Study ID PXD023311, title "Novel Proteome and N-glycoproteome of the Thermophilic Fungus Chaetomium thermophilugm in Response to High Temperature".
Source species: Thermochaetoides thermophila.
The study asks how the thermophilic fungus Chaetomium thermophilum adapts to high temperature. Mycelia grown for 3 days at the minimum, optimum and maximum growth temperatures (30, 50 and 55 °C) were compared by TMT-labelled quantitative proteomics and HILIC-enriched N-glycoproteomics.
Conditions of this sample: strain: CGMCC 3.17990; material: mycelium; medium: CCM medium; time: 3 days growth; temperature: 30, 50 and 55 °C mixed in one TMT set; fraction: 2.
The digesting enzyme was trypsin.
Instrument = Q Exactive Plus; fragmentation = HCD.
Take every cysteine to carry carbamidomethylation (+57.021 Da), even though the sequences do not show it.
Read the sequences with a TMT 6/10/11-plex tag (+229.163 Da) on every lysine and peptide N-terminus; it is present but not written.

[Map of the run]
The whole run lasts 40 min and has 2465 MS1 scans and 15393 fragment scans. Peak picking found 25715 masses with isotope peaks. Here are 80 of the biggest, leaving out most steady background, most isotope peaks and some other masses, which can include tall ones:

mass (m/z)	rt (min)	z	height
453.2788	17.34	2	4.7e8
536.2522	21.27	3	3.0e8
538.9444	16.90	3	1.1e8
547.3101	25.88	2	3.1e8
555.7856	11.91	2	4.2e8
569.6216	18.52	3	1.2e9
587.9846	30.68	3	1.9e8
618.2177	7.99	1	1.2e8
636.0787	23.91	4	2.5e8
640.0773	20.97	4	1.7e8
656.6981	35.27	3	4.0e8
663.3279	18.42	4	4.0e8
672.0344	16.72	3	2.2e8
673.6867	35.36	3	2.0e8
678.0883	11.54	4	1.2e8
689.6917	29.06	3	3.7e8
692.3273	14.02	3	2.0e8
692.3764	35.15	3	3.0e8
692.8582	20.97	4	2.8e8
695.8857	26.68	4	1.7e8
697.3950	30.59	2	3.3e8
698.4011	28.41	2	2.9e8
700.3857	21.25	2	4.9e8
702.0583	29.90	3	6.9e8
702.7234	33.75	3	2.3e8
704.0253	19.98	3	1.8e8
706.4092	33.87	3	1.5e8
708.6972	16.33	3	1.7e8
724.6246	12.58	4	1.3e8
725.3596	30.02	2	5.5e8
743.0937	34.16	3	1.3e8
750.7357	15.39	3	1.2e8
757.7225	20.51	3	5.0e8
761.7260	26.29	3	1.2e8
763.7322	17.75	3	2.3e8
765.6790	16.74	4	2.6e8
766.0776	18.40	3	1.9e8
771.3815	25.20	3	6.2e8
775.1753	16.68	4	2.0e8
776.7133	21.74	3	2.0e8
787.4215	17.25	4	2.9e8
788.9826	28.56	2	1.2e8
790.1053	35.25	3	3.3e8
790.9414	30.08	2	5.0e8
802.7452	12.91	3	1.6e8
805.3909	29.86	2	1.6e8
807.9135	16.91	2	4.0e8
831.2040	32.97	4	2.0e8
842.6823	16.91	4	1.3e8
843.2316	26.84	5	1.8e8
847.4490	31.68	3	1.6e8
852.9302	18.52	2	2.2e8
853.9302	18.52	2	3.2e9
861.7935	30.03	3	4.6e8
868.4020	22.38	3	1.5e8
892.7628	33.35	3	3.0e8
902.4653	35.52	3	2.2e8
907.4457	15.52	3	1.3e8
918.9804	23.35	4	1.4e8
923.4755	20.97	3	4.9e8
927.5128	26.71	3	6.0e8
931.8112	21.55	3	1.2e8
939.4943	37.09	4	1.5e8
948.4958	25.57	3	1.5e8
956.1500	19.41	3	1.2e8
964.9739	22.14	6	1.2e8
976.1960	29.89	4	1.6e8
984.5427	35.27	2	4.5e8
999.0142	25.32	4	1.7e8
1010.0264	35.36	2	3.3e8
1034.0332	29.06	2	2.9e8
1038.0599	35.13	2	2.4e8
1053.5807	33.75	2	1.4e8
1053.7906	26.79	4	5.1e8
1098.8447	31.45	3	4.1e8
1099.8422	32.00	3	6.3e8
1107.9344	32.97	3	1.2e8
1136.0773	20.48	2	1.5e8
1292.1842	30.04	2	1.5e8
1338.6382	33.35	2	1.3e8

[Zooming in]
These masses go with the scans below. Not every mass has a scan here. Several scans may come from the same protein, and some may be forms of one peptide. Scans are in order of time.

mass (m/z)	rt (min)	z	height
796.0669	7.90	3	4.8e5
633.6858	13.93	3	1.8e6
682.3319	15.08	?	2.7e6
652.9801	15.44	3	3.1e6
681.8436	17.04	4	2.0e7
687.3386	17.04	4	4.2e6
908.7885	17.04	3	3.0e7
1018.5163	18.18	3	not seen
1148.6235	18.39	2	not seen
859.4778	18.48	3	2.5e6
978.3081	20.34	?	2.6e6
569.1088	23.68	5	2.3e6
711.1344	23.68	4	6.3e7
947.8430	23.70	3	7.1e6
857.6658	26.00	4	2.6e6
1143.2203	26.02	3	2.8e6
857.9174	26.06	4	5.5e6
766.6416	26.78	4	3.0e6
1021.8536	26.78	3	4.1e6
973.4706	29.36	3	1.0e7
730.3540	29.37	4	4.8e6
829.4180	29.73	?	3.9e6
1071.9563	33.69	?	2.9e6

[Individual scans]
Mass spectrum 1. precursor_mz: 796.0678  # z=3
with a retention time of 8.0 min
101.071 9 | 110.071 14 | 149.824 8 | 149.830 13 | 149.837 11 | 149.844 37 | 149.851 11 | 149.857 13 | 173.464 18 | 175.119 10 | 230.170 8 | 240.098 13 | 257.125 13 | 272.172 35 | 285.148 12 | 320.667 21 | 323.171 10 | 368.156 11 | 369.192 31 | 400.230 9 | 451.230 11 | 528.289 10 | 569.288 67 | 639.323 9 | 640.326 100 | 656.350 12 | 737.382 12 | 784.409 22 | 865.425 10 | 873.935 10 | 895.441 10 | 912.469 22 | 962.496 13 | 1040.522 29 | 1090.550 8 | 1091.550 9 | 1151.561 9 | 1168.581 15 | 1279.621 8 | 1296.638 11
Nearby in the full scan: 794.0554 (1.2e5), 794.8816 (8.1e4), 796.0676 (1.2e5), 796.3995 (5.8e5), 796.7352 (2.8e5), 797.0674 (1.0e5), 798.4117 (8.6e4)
Assigned peaks: 175.119 is y1 | 272.172 is y2 | 400.230 is y3 | 528.289 is y4 | 656.350 is y5 | 784.409 is y6 | 912.469 is y7 | 1040.522 is y8 | 1168.581 is y9 | 1296.638 is y10 | 873.935 is y14++ | 569.288 is b3 | 285.148 is b3++ | 640.326 is b4 | 320.667 is b4++ | 737.382 is b5 | 369.192 is b5++ | 962.496 is b7 | 1090.550 is b8 | 639.323 is y5-NH3 | 895.441 is y7-NH3 | 1151.561 is y9-NH3 | 1279.621 is y10-NH3 | 865.425 is y14-NH3++ | 257.125 is int QQ | 323.171 is int PPQ | 451.230 is int PPQQ | 101.071 is imm. Q | 110.071 is imm. H | 230.170 is cleaved tag | 1091.550 is b8 iso1
Best candidate: SHDAPPQQQQQQQQQQPR (almost certain, 99%)
Source protein: Uncharacterized protein (CTHT_0053710, G0SBI6, Chaetomium thermophilum)

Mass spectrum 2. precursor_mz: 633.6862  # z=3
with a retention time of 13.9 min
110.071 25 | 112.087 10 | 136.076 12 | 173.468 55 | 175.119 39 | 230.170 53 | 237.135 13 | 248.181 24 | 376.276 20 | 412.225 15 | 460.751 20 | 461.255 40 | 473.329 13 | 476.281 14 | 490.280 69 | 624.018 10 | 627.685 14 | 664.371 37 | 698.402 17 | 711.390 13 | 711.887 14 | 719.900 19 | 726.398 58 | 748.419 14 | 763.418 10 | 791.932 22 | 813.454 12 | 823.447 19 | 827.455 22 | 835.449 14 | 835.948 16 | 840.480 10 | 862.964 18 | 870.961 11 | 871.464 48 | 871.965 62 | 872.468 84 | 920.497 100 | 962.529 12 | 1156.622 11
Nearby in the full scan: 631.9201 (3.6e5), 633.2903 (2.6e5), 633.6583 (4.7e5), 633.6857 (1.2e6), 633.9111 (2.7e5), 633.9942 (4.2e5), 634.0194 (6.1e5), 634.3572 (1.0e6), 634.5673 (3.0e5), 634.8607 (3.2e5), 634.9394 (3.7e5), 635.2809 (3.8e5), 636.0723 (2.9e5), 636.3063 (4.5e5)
Assigned peaks: 175.119 is y1 | 412.225 is y9++ | 920.497 is y10 | 460.751 is y10++ | 719.900 is y15++ | 763.418 is y16++ | 461.255 is b3 | 726.398 is b6 | 823.447 is b7 | 490.280 is b8++ | 664.371 is b12++ | 748.419 is b14++ | 791.932 is b15++ | 827.455 is b16++ | 862.964 is b17++ | 711.390 is y15-NH3++ | 962.529 is b8-NH3 | 1156.622 is b10-NH3 | 698.402 is a6 | 627.685 is precursor-H2O+++ | 112.087 is imm. R-NH3 | 230.170 is cleaved tag | 711.887 is y15-NH3++ iso1
Best candidate: GSSPPAPRPPPGPASAAR (almost certain, 99%)
Source protein: holo-[acyl-carrier-protein] synthase (CTHT_0015130, G0S1X0, Chaetomium thermophilum)

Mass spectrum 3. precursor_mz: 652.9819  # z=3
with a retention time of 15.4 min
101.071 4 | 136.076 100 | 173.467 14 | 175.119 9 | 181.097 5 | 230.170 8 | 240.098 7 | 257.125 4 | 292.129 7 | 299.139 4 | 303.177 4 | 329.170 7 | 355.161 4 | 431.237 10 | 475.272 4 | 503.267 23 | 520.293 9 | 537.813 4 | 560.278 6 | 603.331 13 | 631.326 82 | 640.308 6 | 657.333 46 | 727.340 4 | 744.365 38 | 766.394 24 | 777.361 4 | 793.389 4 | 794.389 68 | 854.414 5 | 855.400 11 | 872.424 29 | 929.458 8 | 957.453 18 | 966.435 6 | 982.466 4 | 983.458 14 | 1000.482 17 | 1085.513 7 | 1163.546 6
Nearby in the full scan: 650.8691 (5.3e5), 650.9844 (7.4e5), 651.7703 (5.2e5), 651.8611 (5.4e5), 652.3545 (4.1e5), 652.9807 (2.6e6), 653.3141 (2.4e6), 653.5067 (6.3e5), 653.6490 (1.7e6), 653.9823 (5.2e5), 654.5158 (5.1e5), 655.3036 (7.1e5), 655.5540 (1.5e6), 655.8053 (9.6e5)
Assigned peaks: 175.119 is y1 | 303.177 is y2 | 431.237 is y3 | 560.278 is y4 | 657.333 is y5 | 329.170 is y5++ | 744.365 is y6 | 872.424 is y7 | 1000.482 is y8 | 1163.546 is y9 | 503.267 is b3 | 631.326 is b4 | 794.389 is b5 | 957.453 is b6 | 1085.513 is b7 | 640.308 is y5-NH3 | 727.340 is y6-NH3 | 854.414 is y7-H2O | 855.400 is y7-NH3 | 982.466 is y8-H2O | 983.458 is y8-NH3 | 777.361 is b5-NH3 | 475.272 is a3 | 603.331 is a4 | 766.394 is a5 | 929.458 is a6 | 257.125 is int QQ | 292.129 is int QY | 355.161 is int PEQ | 101.071 is imm. Q | 136.076 is imm. Y | 230.170 is cleaved tag
Best candidate: GSEQYYQQSPEQQR (almost certain, 99%)
Source protein: holo-[acyl-carrier-protein] synthase (CTHT_0015130, G0S1X0, Chaetomium thermophilum)

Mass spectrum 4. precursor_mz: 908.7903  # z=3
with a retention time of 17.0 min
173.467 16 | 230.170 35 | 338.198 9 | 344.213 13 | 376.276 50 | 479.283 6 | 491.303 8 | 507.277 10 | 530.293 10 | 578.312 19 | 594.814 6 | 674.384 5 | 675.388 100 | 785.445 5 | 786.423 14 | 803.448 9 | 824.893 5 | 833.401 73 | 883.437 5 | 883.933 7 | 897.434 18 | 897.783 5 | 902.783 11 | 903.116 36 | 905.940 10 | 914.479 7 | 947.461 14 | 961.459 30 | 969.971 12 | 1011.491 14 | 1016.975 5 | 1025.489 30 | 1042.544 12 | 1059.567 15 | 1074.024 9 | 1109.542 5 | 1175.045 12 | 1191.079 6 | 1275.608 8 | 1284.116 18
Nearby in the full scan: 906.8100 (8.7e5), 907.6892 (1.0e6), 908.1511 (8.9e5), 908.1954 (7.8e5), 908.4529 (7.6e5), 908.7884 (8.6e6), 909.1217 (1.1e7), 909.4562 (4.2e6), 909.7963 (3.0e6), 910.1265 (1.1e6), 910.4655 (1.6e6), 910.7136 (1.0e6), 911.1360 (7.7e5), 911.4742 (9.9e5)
Assigned peaks: 376.276 is y1 | 491.303 is y2 | 675.388 is y4 | 338.198 is y4++ | 803.448 is y5 | 1109.542 is y18++ | 1191.079 is y19++ | 344.213 is b1 | 507.277 is b2 | 578.312 is b3 | 530.293 is b7++ | 594.814 is b8++ | 833.401 is b13++ | 897.434 is b14++ | 961.459 is b15++ | 1025.489 is b16++ | 1074.024 is b17++ | 1175.045 is b19++ | 786.423 is y5-NH3 | 914.479 is y6-NH3 | 1042.544 is b7-NH3 | 824.893 is b13-NH3++ | 1016.975 is b16-NH3++ | 479.283 is a2 | 902.783 is precursor-H2O+++ | 903.116 is precursor-NH3+++ | 230.170 is cleaved tag
Best candidate: NYAPIRDETSSSDQQQPSDK (almost certain, 99%)
Source protein: DNL-type domain-containing protein (CTHT_0072890, G0SHP5, Chaetomium thermophilum)

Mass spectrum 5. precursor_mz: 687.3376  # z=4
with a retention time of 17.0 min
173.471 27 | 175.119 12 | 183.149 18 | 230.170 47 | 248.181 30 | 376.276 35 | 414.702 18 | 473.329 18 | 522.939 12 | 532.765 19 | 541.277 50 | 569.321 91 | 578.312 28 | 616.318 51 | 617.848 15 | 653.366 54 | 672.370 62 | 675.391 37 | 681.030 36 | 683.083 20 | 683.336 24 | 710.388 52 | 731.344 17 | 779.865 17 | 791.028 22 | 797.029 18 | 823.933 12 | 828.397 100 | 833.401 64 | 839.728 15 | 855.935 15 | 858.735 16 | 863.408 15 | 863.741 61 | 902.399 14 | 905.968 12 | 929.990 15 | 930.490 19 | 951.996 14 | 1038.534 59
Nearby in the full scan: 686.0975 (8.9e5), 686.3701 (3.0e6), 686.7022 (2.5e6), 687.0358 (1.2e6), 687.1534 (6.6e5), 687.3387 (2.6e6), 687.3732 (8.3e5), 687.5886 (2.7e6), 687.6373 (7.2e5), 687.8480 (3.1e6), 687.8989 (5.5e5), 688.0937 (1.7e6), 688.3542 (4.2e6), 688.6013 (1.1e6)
Assigned peaks: -
Best candidate: not identified

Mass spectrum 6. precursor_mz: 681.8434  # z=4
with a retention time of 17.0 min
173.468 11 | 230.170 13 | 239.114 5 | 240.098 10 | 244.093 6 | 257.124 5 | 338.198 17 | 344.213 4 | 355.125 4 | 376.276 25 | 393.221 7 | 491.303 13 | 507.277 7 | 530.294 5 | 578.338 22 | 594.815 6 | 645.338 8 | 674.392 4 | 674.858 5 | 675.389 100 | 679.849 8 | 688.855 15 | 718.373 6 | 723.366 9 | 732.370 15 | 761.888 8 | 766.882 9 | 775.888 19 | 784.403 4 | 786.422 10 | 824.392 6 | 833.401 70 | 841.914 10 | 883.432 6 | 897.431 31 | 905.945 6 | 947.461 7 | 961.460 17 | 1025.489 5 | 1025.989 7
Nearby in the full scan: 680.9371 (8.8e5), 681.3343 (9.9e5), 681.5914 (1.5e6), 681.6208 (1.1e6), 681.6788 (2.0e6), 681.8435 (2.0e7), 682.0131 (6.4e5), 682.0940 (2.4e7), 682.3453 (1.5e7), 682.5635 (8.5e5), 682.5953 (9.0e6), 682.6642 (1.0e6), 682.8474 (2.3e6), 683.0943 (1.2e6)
The same neutral mass as scan 4, at another charge and at about the same time. Shared peaks include that scan's b13++, b14++, b15++, b16++, y1, y2, y4 and y4++.
Assigned peaks: 376.276 is y1 | 491.303 is y2 | 578.338 is y3 | 675.389 is y4 | 338.198 is y4++ | 344.213 is b1 | 507.277 is b2 | 530.294 is b7++ | 594.815 is b8++ | 645.338 is b9++ | 688.855 is b10++ | 732.370 is b11++ | 775.888 is b12++ | 833.401 is b13++ | 897.431 is b14++ | 961.460 is b15++ | 1025.489 is b16++ | 786.422 is y5-NH3 | 393.221 is y5-H2O++ | 679.849 is b10-H2O++ | 723.366 is b11-H2O++ | 766.882 is b12-H2O++ | 824.392 is b13-H2O++ | 244.093 is int DQ | 257.124 is int QQ | 230.170 is cleaved tag | 1025.989 is b16++ iso1
Best candidate: NYAPIRDETSSSDQQQPSDK (almost certain, 99%)
Source protein: DNL-type domain-containing protein (CTHT_0072890, G0SHP5, Chaetomium thermophilum)

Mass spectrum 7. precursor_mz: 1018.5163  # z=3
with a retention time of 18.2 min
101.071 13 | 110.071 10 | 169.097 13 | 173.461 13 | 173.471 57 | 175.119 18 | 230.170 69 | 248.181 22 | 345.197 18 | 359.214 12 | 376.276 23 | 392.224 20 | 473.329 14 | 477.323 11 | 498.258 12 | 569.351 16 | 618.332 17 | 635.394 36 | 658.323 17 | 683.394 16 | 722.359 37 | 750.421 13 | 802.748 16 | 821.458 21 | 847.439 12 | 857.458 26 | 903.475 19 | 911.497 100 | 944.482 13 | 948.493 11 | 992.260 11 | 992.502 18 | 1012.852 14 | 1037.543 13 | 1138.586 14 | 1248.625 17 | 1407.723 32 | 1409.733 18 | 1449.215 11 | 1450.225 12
Assigned peaks: 376.276 is y1 | 477.323 is y2 | 635.394 is y4 | 750.421 is y5 | 821.458 is y6 | 1138.586 is y9 | 1407.723 is y12 | 359.214 is b1 | 569.351 is b3 | 683.394 is b4 | 857.458 is b6 | 944.482 is b7 | 101.071 is imm. Q | 230.170 is cleaved tag
Best candidate: EPINSSSNGQAASTAPATTSEAN(deam)GTTK with an M+2 precursor (highly likely, 90%)
Source protein: Putative pab1-binding protein (CTHT_0061050, G0SF74, Chaetomium thermophilum)

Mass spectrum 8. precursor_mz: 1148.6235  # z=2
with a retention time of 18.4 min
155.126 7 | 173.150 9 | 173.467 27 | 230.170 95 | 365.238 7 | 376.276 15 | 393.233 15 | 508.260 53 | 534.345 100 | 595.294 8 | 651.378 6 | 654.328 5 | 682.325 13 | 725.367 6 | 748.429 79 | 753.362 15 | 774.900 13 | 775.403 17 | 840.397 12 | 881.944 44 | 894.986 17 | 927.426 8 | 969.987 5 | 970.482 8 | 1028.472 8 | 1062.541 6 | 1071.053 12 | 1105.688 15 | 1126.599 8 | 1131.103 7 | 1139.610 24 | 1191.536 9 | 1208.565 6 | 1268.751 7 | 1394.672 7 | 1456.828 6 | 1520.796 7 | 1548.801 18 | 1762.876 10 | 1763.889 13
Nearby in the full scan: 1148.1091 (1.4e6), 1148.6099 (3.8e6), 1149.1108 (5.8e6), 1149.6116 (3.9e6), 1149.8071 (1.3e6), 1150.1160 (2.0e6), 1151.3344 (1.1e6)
Assigned peaks: 376.276 is y1 | 534.345 is y3 | 393.233 is b1 | 508.260 is b2 | 595.294 is b3 | 682.325 is b4 | 753.362 is b5 | 840.397 is b6 | 927.426 is b7 | 1028.472 is b8 | 1191.536 is b9 | 1548.801 is b10 | 774.900 is b10++ | 365.238 is a1 | 654.328 is a4 | 725.367 is a5 | 1520.796 is a10 | 230.170 is cleaved tag | 775.403 is b10++ iso1
Best candidate: YDSSASSTYKPNGTK with an M+3 precursor (about even, 60%); YDSSASSTYKPN(deam)GTK with an M+2 precursor (less likely, 35%)
Source protein: Aspartic-type endopeptidase-like protein (CTHT_0016370, G0S288, Chaetomium thermophilum)

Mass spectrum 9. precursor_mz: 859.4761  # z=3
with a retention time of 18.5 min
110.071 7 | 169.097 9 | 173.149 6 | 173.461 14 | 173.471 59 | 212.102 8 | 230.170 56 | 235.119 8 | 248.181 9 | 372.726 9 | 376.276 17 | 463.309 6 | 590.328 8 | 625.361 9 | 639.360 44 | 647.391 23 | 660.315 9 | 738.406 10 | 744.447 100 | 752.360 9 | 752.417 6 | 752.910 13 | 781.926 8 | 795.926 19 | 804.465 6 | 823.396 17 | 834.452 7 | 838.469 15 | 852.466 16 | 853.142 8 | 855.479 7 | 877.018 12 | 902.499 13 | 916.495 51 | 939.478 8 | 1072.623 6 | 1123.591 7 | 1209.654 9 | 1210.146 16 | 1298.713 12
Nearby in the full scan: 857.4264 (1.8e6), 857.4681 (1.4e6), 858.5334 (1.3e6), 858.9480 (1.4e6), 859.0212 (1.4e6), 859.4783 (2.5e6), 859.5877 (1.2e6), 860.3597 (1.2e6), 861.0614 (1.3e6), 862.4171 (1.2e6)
Assigned peaks: 376.276 is y1 | 463.309 is y2 | 647.391 is y4 | 744.447 is y5 | 372.726 is y5++ | 1072.623 is y8 | 1298.713 is y10 | 877.018 is y12++ | 752.360 is b6 | 823.396 is b7 | 639.360 is b9++ | 795.926 is b12++ | 852.466 is b13++ | 916.495 is b14++ | 855.479 is y6-NH3 | 853.142 is precursor-H2O+++ | 169.097 is int AP | 230.170 is cleaved tag
Best candidate: SSSSSSAPKPESLQPPSSK with an M+1 precursor (almost certain, 99%)
Source protein: NAD-independent histone deacetylase-like protein (CTHT_0024130, G0S5A6, Chaetomium thermophilum)

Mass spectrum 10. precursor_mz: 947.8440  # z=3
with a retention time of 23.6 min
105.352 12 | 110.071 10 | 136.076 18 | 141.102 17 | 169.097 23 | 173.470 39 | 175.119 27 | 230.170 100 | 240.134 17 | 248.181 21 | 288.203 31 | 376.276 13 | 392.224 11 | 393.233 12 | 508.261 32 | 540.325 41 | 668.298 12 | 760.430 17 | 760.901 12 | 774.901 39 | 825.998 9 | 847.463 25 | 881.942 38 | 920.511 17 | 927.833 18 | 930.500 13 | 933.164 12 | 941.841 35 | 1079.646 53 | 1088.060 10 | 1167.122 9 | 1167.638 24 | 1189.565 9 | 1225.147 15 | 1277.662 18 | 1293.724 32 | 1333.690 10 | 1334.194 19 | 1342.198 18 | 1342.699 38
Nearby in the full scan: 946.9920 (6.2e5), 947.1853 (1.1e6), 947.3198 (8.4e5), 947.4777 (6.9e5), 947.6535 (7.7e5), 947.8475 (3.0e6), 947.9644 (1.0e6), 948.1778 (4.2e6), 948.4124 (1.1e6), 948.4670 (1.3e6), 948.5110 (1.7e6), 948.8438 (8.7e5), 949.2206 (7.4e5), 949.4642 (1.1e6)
Assigned peaks: 175.119 is y1 | 288.203 is y2 | 1079.646 is y7 | 540.325 is y7++ | 393.233 is b1 | 508.261 is b2 | 774.901 is b10++ | 136.076 is imm. Y | 230.170 is cleaved tag
Best candidate: YDSSASSTYKPN(deam)GTKFEIR with an M+2 precursor (more likely than not, 70%); anything else (less likely, 30%)
Source protein: Aspartic-type endopeptidase-like protein (CTHT_0016370, G0S288, Chaetomium thermophilum), if the peptide is right

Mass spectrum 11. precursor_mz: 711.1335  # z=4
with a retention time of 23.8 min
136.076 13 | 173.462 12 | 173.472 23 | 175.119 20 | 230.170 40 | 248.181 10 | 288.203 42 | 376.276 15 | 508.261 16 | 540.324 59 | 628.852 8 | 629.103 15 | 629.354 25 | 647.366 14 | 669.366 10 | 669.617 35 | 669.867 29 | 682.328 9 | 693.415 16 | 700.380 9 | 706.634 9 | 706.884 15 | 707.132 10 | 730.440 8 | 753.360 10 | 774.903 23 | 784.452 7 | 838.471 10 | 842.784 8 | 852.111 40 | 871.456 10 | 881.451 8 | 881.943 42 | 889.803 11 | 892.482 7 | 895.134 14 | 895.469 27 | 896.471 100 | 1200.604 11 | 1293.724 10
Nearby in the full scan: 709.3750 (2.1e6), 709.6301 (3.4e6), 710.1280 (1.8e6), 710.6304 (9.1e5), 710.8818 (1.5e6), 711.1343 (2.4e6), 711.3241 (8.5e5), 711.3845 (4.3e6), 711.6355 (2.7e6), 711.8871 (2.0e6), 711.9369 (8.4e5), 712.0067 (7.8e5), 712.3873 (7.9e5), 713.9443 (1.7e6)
Assigned peaks: 175.119 is y1 | 288.203 is y2 | 540.324 is y7++ | 508.261 is b2 | 682.328 is b4 | 753.360 is b5 | 774.903 is b10++ | 136.076 is imm. Y | 230.170 is cleaved tag
Best candidate: YDSSASSTYKPN(deam)GTKFEIR with an M+2 precursor (highly likely, 85%); anything else (less likely, 15%)
Source protein: Aspartic-type endopeptidase-like protein (CTHT_0016370, G0S288, Chaetomium thermophilum)

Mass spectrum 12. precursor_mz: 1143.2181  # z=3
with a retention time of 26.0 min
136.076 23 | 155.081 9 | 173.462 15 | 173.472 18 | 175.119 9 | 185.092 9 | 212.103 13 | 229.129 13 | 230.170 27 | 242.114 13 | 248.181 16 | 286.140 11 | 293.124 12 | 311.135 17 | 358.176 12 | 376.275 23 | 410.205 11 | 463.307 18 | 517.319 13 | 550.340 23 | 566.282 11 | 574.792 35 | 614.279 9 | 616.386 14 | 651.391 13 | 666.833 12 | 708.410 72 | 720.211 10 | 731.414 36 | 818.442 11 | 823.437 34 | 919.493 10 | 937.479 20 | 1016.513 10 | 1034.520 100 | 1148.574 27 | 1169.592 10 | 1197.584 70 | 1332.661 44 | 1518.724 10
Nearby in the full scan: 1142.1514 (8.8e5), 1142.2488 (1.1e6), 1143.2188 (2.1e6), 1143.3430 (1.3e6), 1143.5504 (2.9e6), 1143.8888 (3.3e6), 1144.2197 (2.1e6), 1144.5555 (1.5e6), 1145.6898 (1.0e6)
Assigned peaks: 376.275 is y1 | 463.307 is y2 | 550.340 is y3 | 651.391 is y4 | 708.410 is y5 | 823.437 is y6 | 937.479 is y7 | 1148.574 is y9 | 574.792 is y9++ | 1332.661 is y11 | 666.833 is y11++ | 1518.724 is y13 | 517.319 is b3 | 616.386 is b4 | 731.414 is b5 | 818.442 is b6 | 919.493 is b7 | 1034.520 is b8 | 1197.584 is b9 | 566.282 is y9-NH3++ | 1016.513 is b8-H2O | 1169.592 is a9 | 155.081 is int PG | 185.092 is int PS | 212.103 is int PN | 242.114 is int PGS | 286.140 is int VGE | 136.076 is imm. Y | 230.170 is cleaved tag
Best candidate: SLSVDSTDYPGSSVGEVGEPSPNNN(deam)GTSSK (almost certain, 99%)
Source protein: Putative autophagy protein (CTHT_0002060, G0RZ84, Chaetomium thermophilum)

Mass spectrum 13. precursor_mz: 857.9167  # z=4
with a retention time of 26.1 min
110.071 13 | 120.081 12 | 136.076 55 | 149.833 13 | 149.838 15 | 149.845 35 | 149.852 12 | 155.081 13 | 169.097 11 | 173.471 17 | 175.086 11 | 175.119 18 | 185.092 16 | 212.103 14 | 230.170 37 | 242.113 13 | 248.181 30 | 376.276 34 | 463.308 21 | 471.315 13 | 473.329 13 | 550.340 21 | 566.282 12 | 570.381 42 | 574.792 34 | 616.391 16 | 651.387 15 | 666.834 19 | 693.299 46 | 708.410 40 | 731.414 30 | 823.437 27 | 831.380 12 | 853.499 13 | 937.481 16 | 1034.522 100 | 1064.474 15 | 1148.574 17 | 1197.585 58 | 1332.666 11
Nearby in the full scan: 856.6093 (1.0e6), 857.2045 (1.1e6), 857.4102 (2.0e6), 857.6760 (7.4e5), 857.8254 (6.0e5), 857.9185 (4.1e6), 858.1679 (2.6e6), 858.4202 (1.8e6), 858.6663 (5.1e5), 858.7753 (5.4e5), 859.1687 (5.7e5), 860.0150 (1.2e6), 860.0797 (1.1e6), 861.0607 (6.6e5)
Assigned peaks: 376.276 is y1 | 463.308 is y2 | 550.340 is y3 | 651.387 is y4 | 708.410 is y5 | 823.437 is y6 | 937.481 is y7 | 1148.574 is y9 | 574.792 is y9++ | 1332.666 is y11 | 666.834 is y11++ | 616.391 is b4 | 731.414 is b5 | 1034.522 is b8 | 1197.585 is b9 | 566.282 is y9-NH3++ | 155.081 is int PG | 185.092 is int PS | 212.103 is int PN | 242.113 is int PGS | 136.076 is imm. Y | 230.170 is cleaved tag
Best candidate: SLSVDSTDYPGSSVGEVGEPSPNNN(deam)GTSSK with an M+1 precursor (highly likely, 90%)
Source protein: Putative autophagy protein (CTHT_0002060, G0RZ84, Chaetomium thermophilum)

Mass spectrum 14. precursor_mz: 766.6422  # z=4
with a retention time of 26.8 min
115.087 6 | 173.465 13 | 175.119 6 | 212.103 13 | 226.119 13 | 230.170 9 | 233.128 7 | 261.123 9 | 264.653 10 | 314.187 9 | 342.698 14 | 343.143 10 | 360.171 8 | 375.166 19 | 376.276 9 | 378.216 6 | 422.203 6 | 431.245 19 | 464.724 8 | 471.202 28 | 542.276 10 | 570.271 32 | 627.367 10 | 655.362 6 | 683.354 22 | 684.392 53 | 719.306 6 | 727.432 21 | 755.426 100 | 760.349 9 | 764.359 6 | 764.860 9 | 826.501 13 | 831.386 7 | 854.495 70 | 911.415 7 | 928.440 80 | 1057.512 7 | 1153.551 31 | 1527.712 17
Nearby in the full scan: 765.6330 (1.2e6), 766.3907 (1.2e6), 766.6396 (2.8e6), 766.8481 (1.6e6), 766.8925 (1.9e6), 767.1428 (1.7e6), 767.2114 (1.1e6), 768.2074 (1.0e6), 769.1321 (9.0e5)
Assigned peaks: 175.119 is y1 | 760.349 is y7 | 831.386 is y8 | 928.440 is y9 | 464.724 is y9++ | 1153.551 is y11 | 1527.712 is y14 | 764.359 is y14++ | 431.245 is b3 | 627.367 is b5 | 684.392 is b6 | 755.426 is b7 | 854.495 is b8 | 911.415 is y9-NH3 | 727.432 is a7 | 826.501 is a8 | 212.103 is int NP | 226.119 is int PQ | 233.128 is int PY-CO | 261.123 is int PY | 343.143 is int PGGM | 375.166 is int PYN | 471.202 is int PGGMQ | 570.271 is int PGGMQV | 230.170 is cleaved tag | 764.860 is y14++ iso1
Best candidate: SGGPVGAVPGGMQVIPYNPQPAGGHYGNR (highly likely, 90%)
Source protein: Putative pab1-binding protein (CTHT_0061050, G0SF74, Chaetomium thermophilum)

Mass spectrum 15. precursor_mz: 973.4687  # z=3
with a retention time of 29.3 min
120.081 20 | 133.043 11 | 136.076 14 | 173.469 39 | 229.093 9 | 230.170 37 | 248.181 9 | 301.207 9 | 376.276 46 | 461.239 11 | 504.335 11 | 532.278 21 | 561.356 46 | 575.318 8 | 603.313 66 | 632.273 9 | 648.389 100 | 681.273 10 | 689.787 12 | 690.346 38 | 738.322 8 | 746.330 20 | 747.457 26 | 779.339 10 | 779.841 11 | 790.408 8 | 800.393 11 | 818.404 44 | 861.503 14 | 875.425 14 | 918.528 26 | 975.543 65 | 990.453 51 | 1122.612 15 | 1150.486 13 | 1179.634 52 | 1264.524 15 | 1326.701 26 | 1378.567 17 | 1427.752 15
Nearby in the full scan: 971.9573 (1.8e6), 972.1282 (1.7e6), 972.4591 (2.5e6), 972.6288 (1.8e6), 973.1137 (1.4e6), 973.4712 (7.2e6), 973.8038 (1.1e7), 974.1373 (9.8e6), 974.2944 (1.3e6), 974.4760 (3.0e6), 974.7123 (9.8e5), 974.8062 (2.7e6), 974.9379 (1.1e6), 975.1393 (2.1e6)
Assigned peaks: 376.276 is y1 | 504.335 is y2 | 561.356 is y3 | 648.389 is y4 | 747.457 is y5 | 861.503 is y6 | 918.528 is y7 | 975.543 is y8 | 1122.612 is y9 | 1179.634 is y10 | 1326.701 is y11 | 1427.752 is y12 | 301.207 is b1 | 461.239 is b2 | 532.278 is b3 | 603.313 is b4 | 690.346 is b5 | 818.404 is b6 | 875.425 is b7 | 990.453 is b8 | 1150.486 is b9 | 1264.524 is b10 | 1378.567 is b11 | 800.393 is b6-H2O | 575.318 is a4 | 790.408 is a6 | 229.093 is int NN | 120.081 is imm. F | 133.043 is imm. C(cam) | 230.170 is cleaved tag
Best candidate: ACAASQGDCNNLTFGFGGNVSGQK (almost certain, 99%)
Source protein: Putative oxysterol binding protein (CTHT_0051110, G0SDA8, Chaetomium thermophilum)

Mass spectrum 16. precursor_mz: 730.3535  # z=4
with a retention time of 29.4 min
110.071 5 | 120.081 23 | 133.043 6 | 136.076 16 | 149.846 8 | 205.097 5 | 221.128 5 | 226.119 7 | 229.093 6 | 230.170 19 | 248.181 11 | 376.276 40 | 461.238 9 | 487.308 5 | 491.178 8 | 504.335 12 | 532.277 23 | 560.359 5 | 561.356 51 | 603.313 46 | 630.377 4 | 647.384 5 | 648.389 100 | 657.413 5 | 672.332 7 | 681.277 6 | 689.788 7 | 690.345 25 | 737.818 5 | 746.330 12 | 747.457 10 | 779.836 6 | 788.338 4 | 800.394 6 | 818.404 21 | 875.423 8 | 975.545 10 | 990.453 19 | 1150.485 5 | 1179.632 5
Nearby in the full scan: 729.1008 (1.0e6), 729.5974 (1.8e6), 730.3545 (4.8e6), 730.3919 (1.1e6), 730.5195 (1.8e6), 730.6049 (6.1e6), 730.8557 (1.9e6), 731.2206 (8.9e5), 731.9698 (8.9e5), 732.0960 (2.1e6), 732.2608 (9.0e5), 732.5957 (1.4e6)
Same neutral mass as scan 15, in a different charge state and at about the same time. Recurring here: that scan's b9, y1, y2, y3, y4, y5, y8 and y10.
Assigned peaks: 376.276 is y1 | 504.335 is y2 | 561.356 is y3 | 648.389 is y4 | 747.457 is y5 | 975.545 is y8 | 1179.632 is y10 | 461.238 is b2 | 532.277 is b3 | 603.313 is b4 | 690.345 is b5 | 818.404 is b6 | 875.423 is b7 | 990.453 is b8 | 1150.485 is b9 | 487.308 is y2-NH3 | 630.377 is y4-H2O | 672.332 is b5-H2O | 800.394 is b6-H2O | 205.097 is int FG | 229.093 is int NN | 120.081 is imm. F | 133.043 is imm. C(cam) | 230.170 is cleaved tag
Best candidate: ACAASQGDCNNLTFGFGGNVSGQK (almost certain, 99%)
Source protein: Putative oxysterol binding protein (CTHT_0051110, G0SDA8, Chaetomium thermophilum)

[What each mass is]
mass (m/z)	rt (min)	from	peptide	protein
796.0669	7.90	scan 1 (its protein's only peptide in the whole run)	SHDAPPQQQQQQQQQQPR	Uncharacterized protein (G0SBI6) (rests on one peptide)
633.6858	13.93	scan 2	GSSPPAPRPPPGPASAAR	holo-[acyl-carrier-protein] synthase (G0S1X0)
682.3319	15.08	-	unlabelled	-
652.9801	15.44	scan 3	GSEQYYQQSPEQQR	holo-[acyl-carrier-protein] synthase (G0S1X0)
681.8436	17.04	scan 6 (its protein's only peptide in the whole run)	NYAPIRDETSSSDQQQPSDK	DNL-type domain-containing protein (G0SHP5) (rests on one peptide)
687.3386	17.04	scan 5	unlabelled	-
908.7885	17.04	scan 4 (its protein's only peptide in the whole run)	NYAPIRDETSSSDQQQPSDK	DNL-type domain-containing protein (G0SHP5) (rests on one peptide)
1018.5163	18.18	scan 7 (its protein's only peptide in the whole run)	EPINSSSNGQAASTAPATTSEAN(deam)GTTK with an M+2 precursor	Putative pab1-binding protein (G0SF74) (rests on one peptide)
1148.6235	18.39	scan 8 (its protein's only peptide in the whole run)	YDSSASSTYKPNGTK with an M+3 precursor (uncertain)	Aspartic-type endopeptidase-like protein (G0S288) (rests on one peptide)
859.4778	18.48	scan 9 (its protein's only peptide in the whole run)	SSSSSSAPKPESLQPPSSK with an M+1 precursor	NAD-independent histone deacetylase-like protein (G0S5A6) (rests on one peptide)
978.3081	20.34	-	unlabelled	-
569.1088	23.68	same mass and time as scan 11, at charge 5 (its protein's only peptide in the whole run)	YDSSASSTYKPN(deam)GTKFEIR with an M+2 precursor	Aspartic-type endopeptidase-like protein (G0S288) (rests on one peptide)
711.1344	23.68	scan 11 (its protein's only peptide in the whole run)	YDSSASSTYKPN(deam)GTKFEIR with an M+2 precursor	Aspartic-type endopeptidase-like protein (G0S288) (rests on one peptide)
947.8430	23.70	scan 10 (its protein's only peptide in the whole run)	YDSSASSTYKPN(deam)GTKFEIR with an M+2 precursor (uncertain)	Aspartic-type endopeptidase-like protein (G0S288), if the peptide is right (rests on one peptide)
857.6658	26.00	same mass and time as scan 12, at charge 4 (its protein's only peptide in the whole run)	SLSVDSTDYPGSSVGEVGEPSPNNN(deam)GTSSK	Putative autophagy protein (G0RZ84) (rests on one peptide)
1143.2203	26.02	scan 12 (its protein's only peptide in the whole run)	SLSVDSTDYPGSSVGEVGEPSPNNN(deam)GTSSK	Putative autophagy protein (G0RZ84) (rests on one peptide)
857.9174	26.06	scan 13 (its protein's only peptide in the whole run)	SLSVDSTDYPGSSVGEVGEPSPNNN(deam)GTSSK with an M+1 precursor	Putative autophagy protein (G0RZ84) (rests on one peptide)
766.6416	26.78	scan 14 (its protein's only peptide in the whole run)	SGGPVGAVPGGMQVIPYNPQPAGGHYGNR	Putative pab1-binding protein (G0SF74) (rests on one peptide)
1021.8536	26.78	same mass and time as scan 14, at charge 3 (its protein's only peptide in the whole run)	SGGPVGAVPGGMQVIPYNPQPAGGHYGNR	Putative pab1-binding protein (G0SF74) (rests on one peptide)
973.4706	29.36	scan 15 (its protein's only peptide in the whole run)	ACAASQGDCNNLTFGFGGNVSGQK	Putative oxysterol binding protein (G0SDA8) (rests on one peptide)
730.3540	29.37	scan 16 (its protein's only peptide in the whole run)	ACAASQGDCNNLTFGFGGNVSGQK	Putative oxysterol binding protein (G0SDA8) (rests on one peptide)
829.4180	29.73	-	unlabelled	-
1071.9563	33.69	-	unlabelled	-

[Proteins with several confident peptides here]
- Scans 2 and 3: 2 peptides of holo-[acyl-carrier-protein] synthase (CTHT_0015130, G0S1X0, Chaetomium thermophilum). These scans cover residues 160-177 and 186-199 of its 363 residues.
- Scans 7 and 14: 2 peptides of Putative pab1-binding protein (CTHT_0061050, G0SF74, Chaetomium thermophilum). These scans cover residues 47-73 and 296-324 of its 484 residues.
- Scans 8 and 11: 2 peptides of Aspartic-type endopeptidase-like protein (CTHT_0016370, G0S288, Chaetomium thermophilum). These scans cover residues 128-146 of its 396 residues. Scan 10 may belong here too.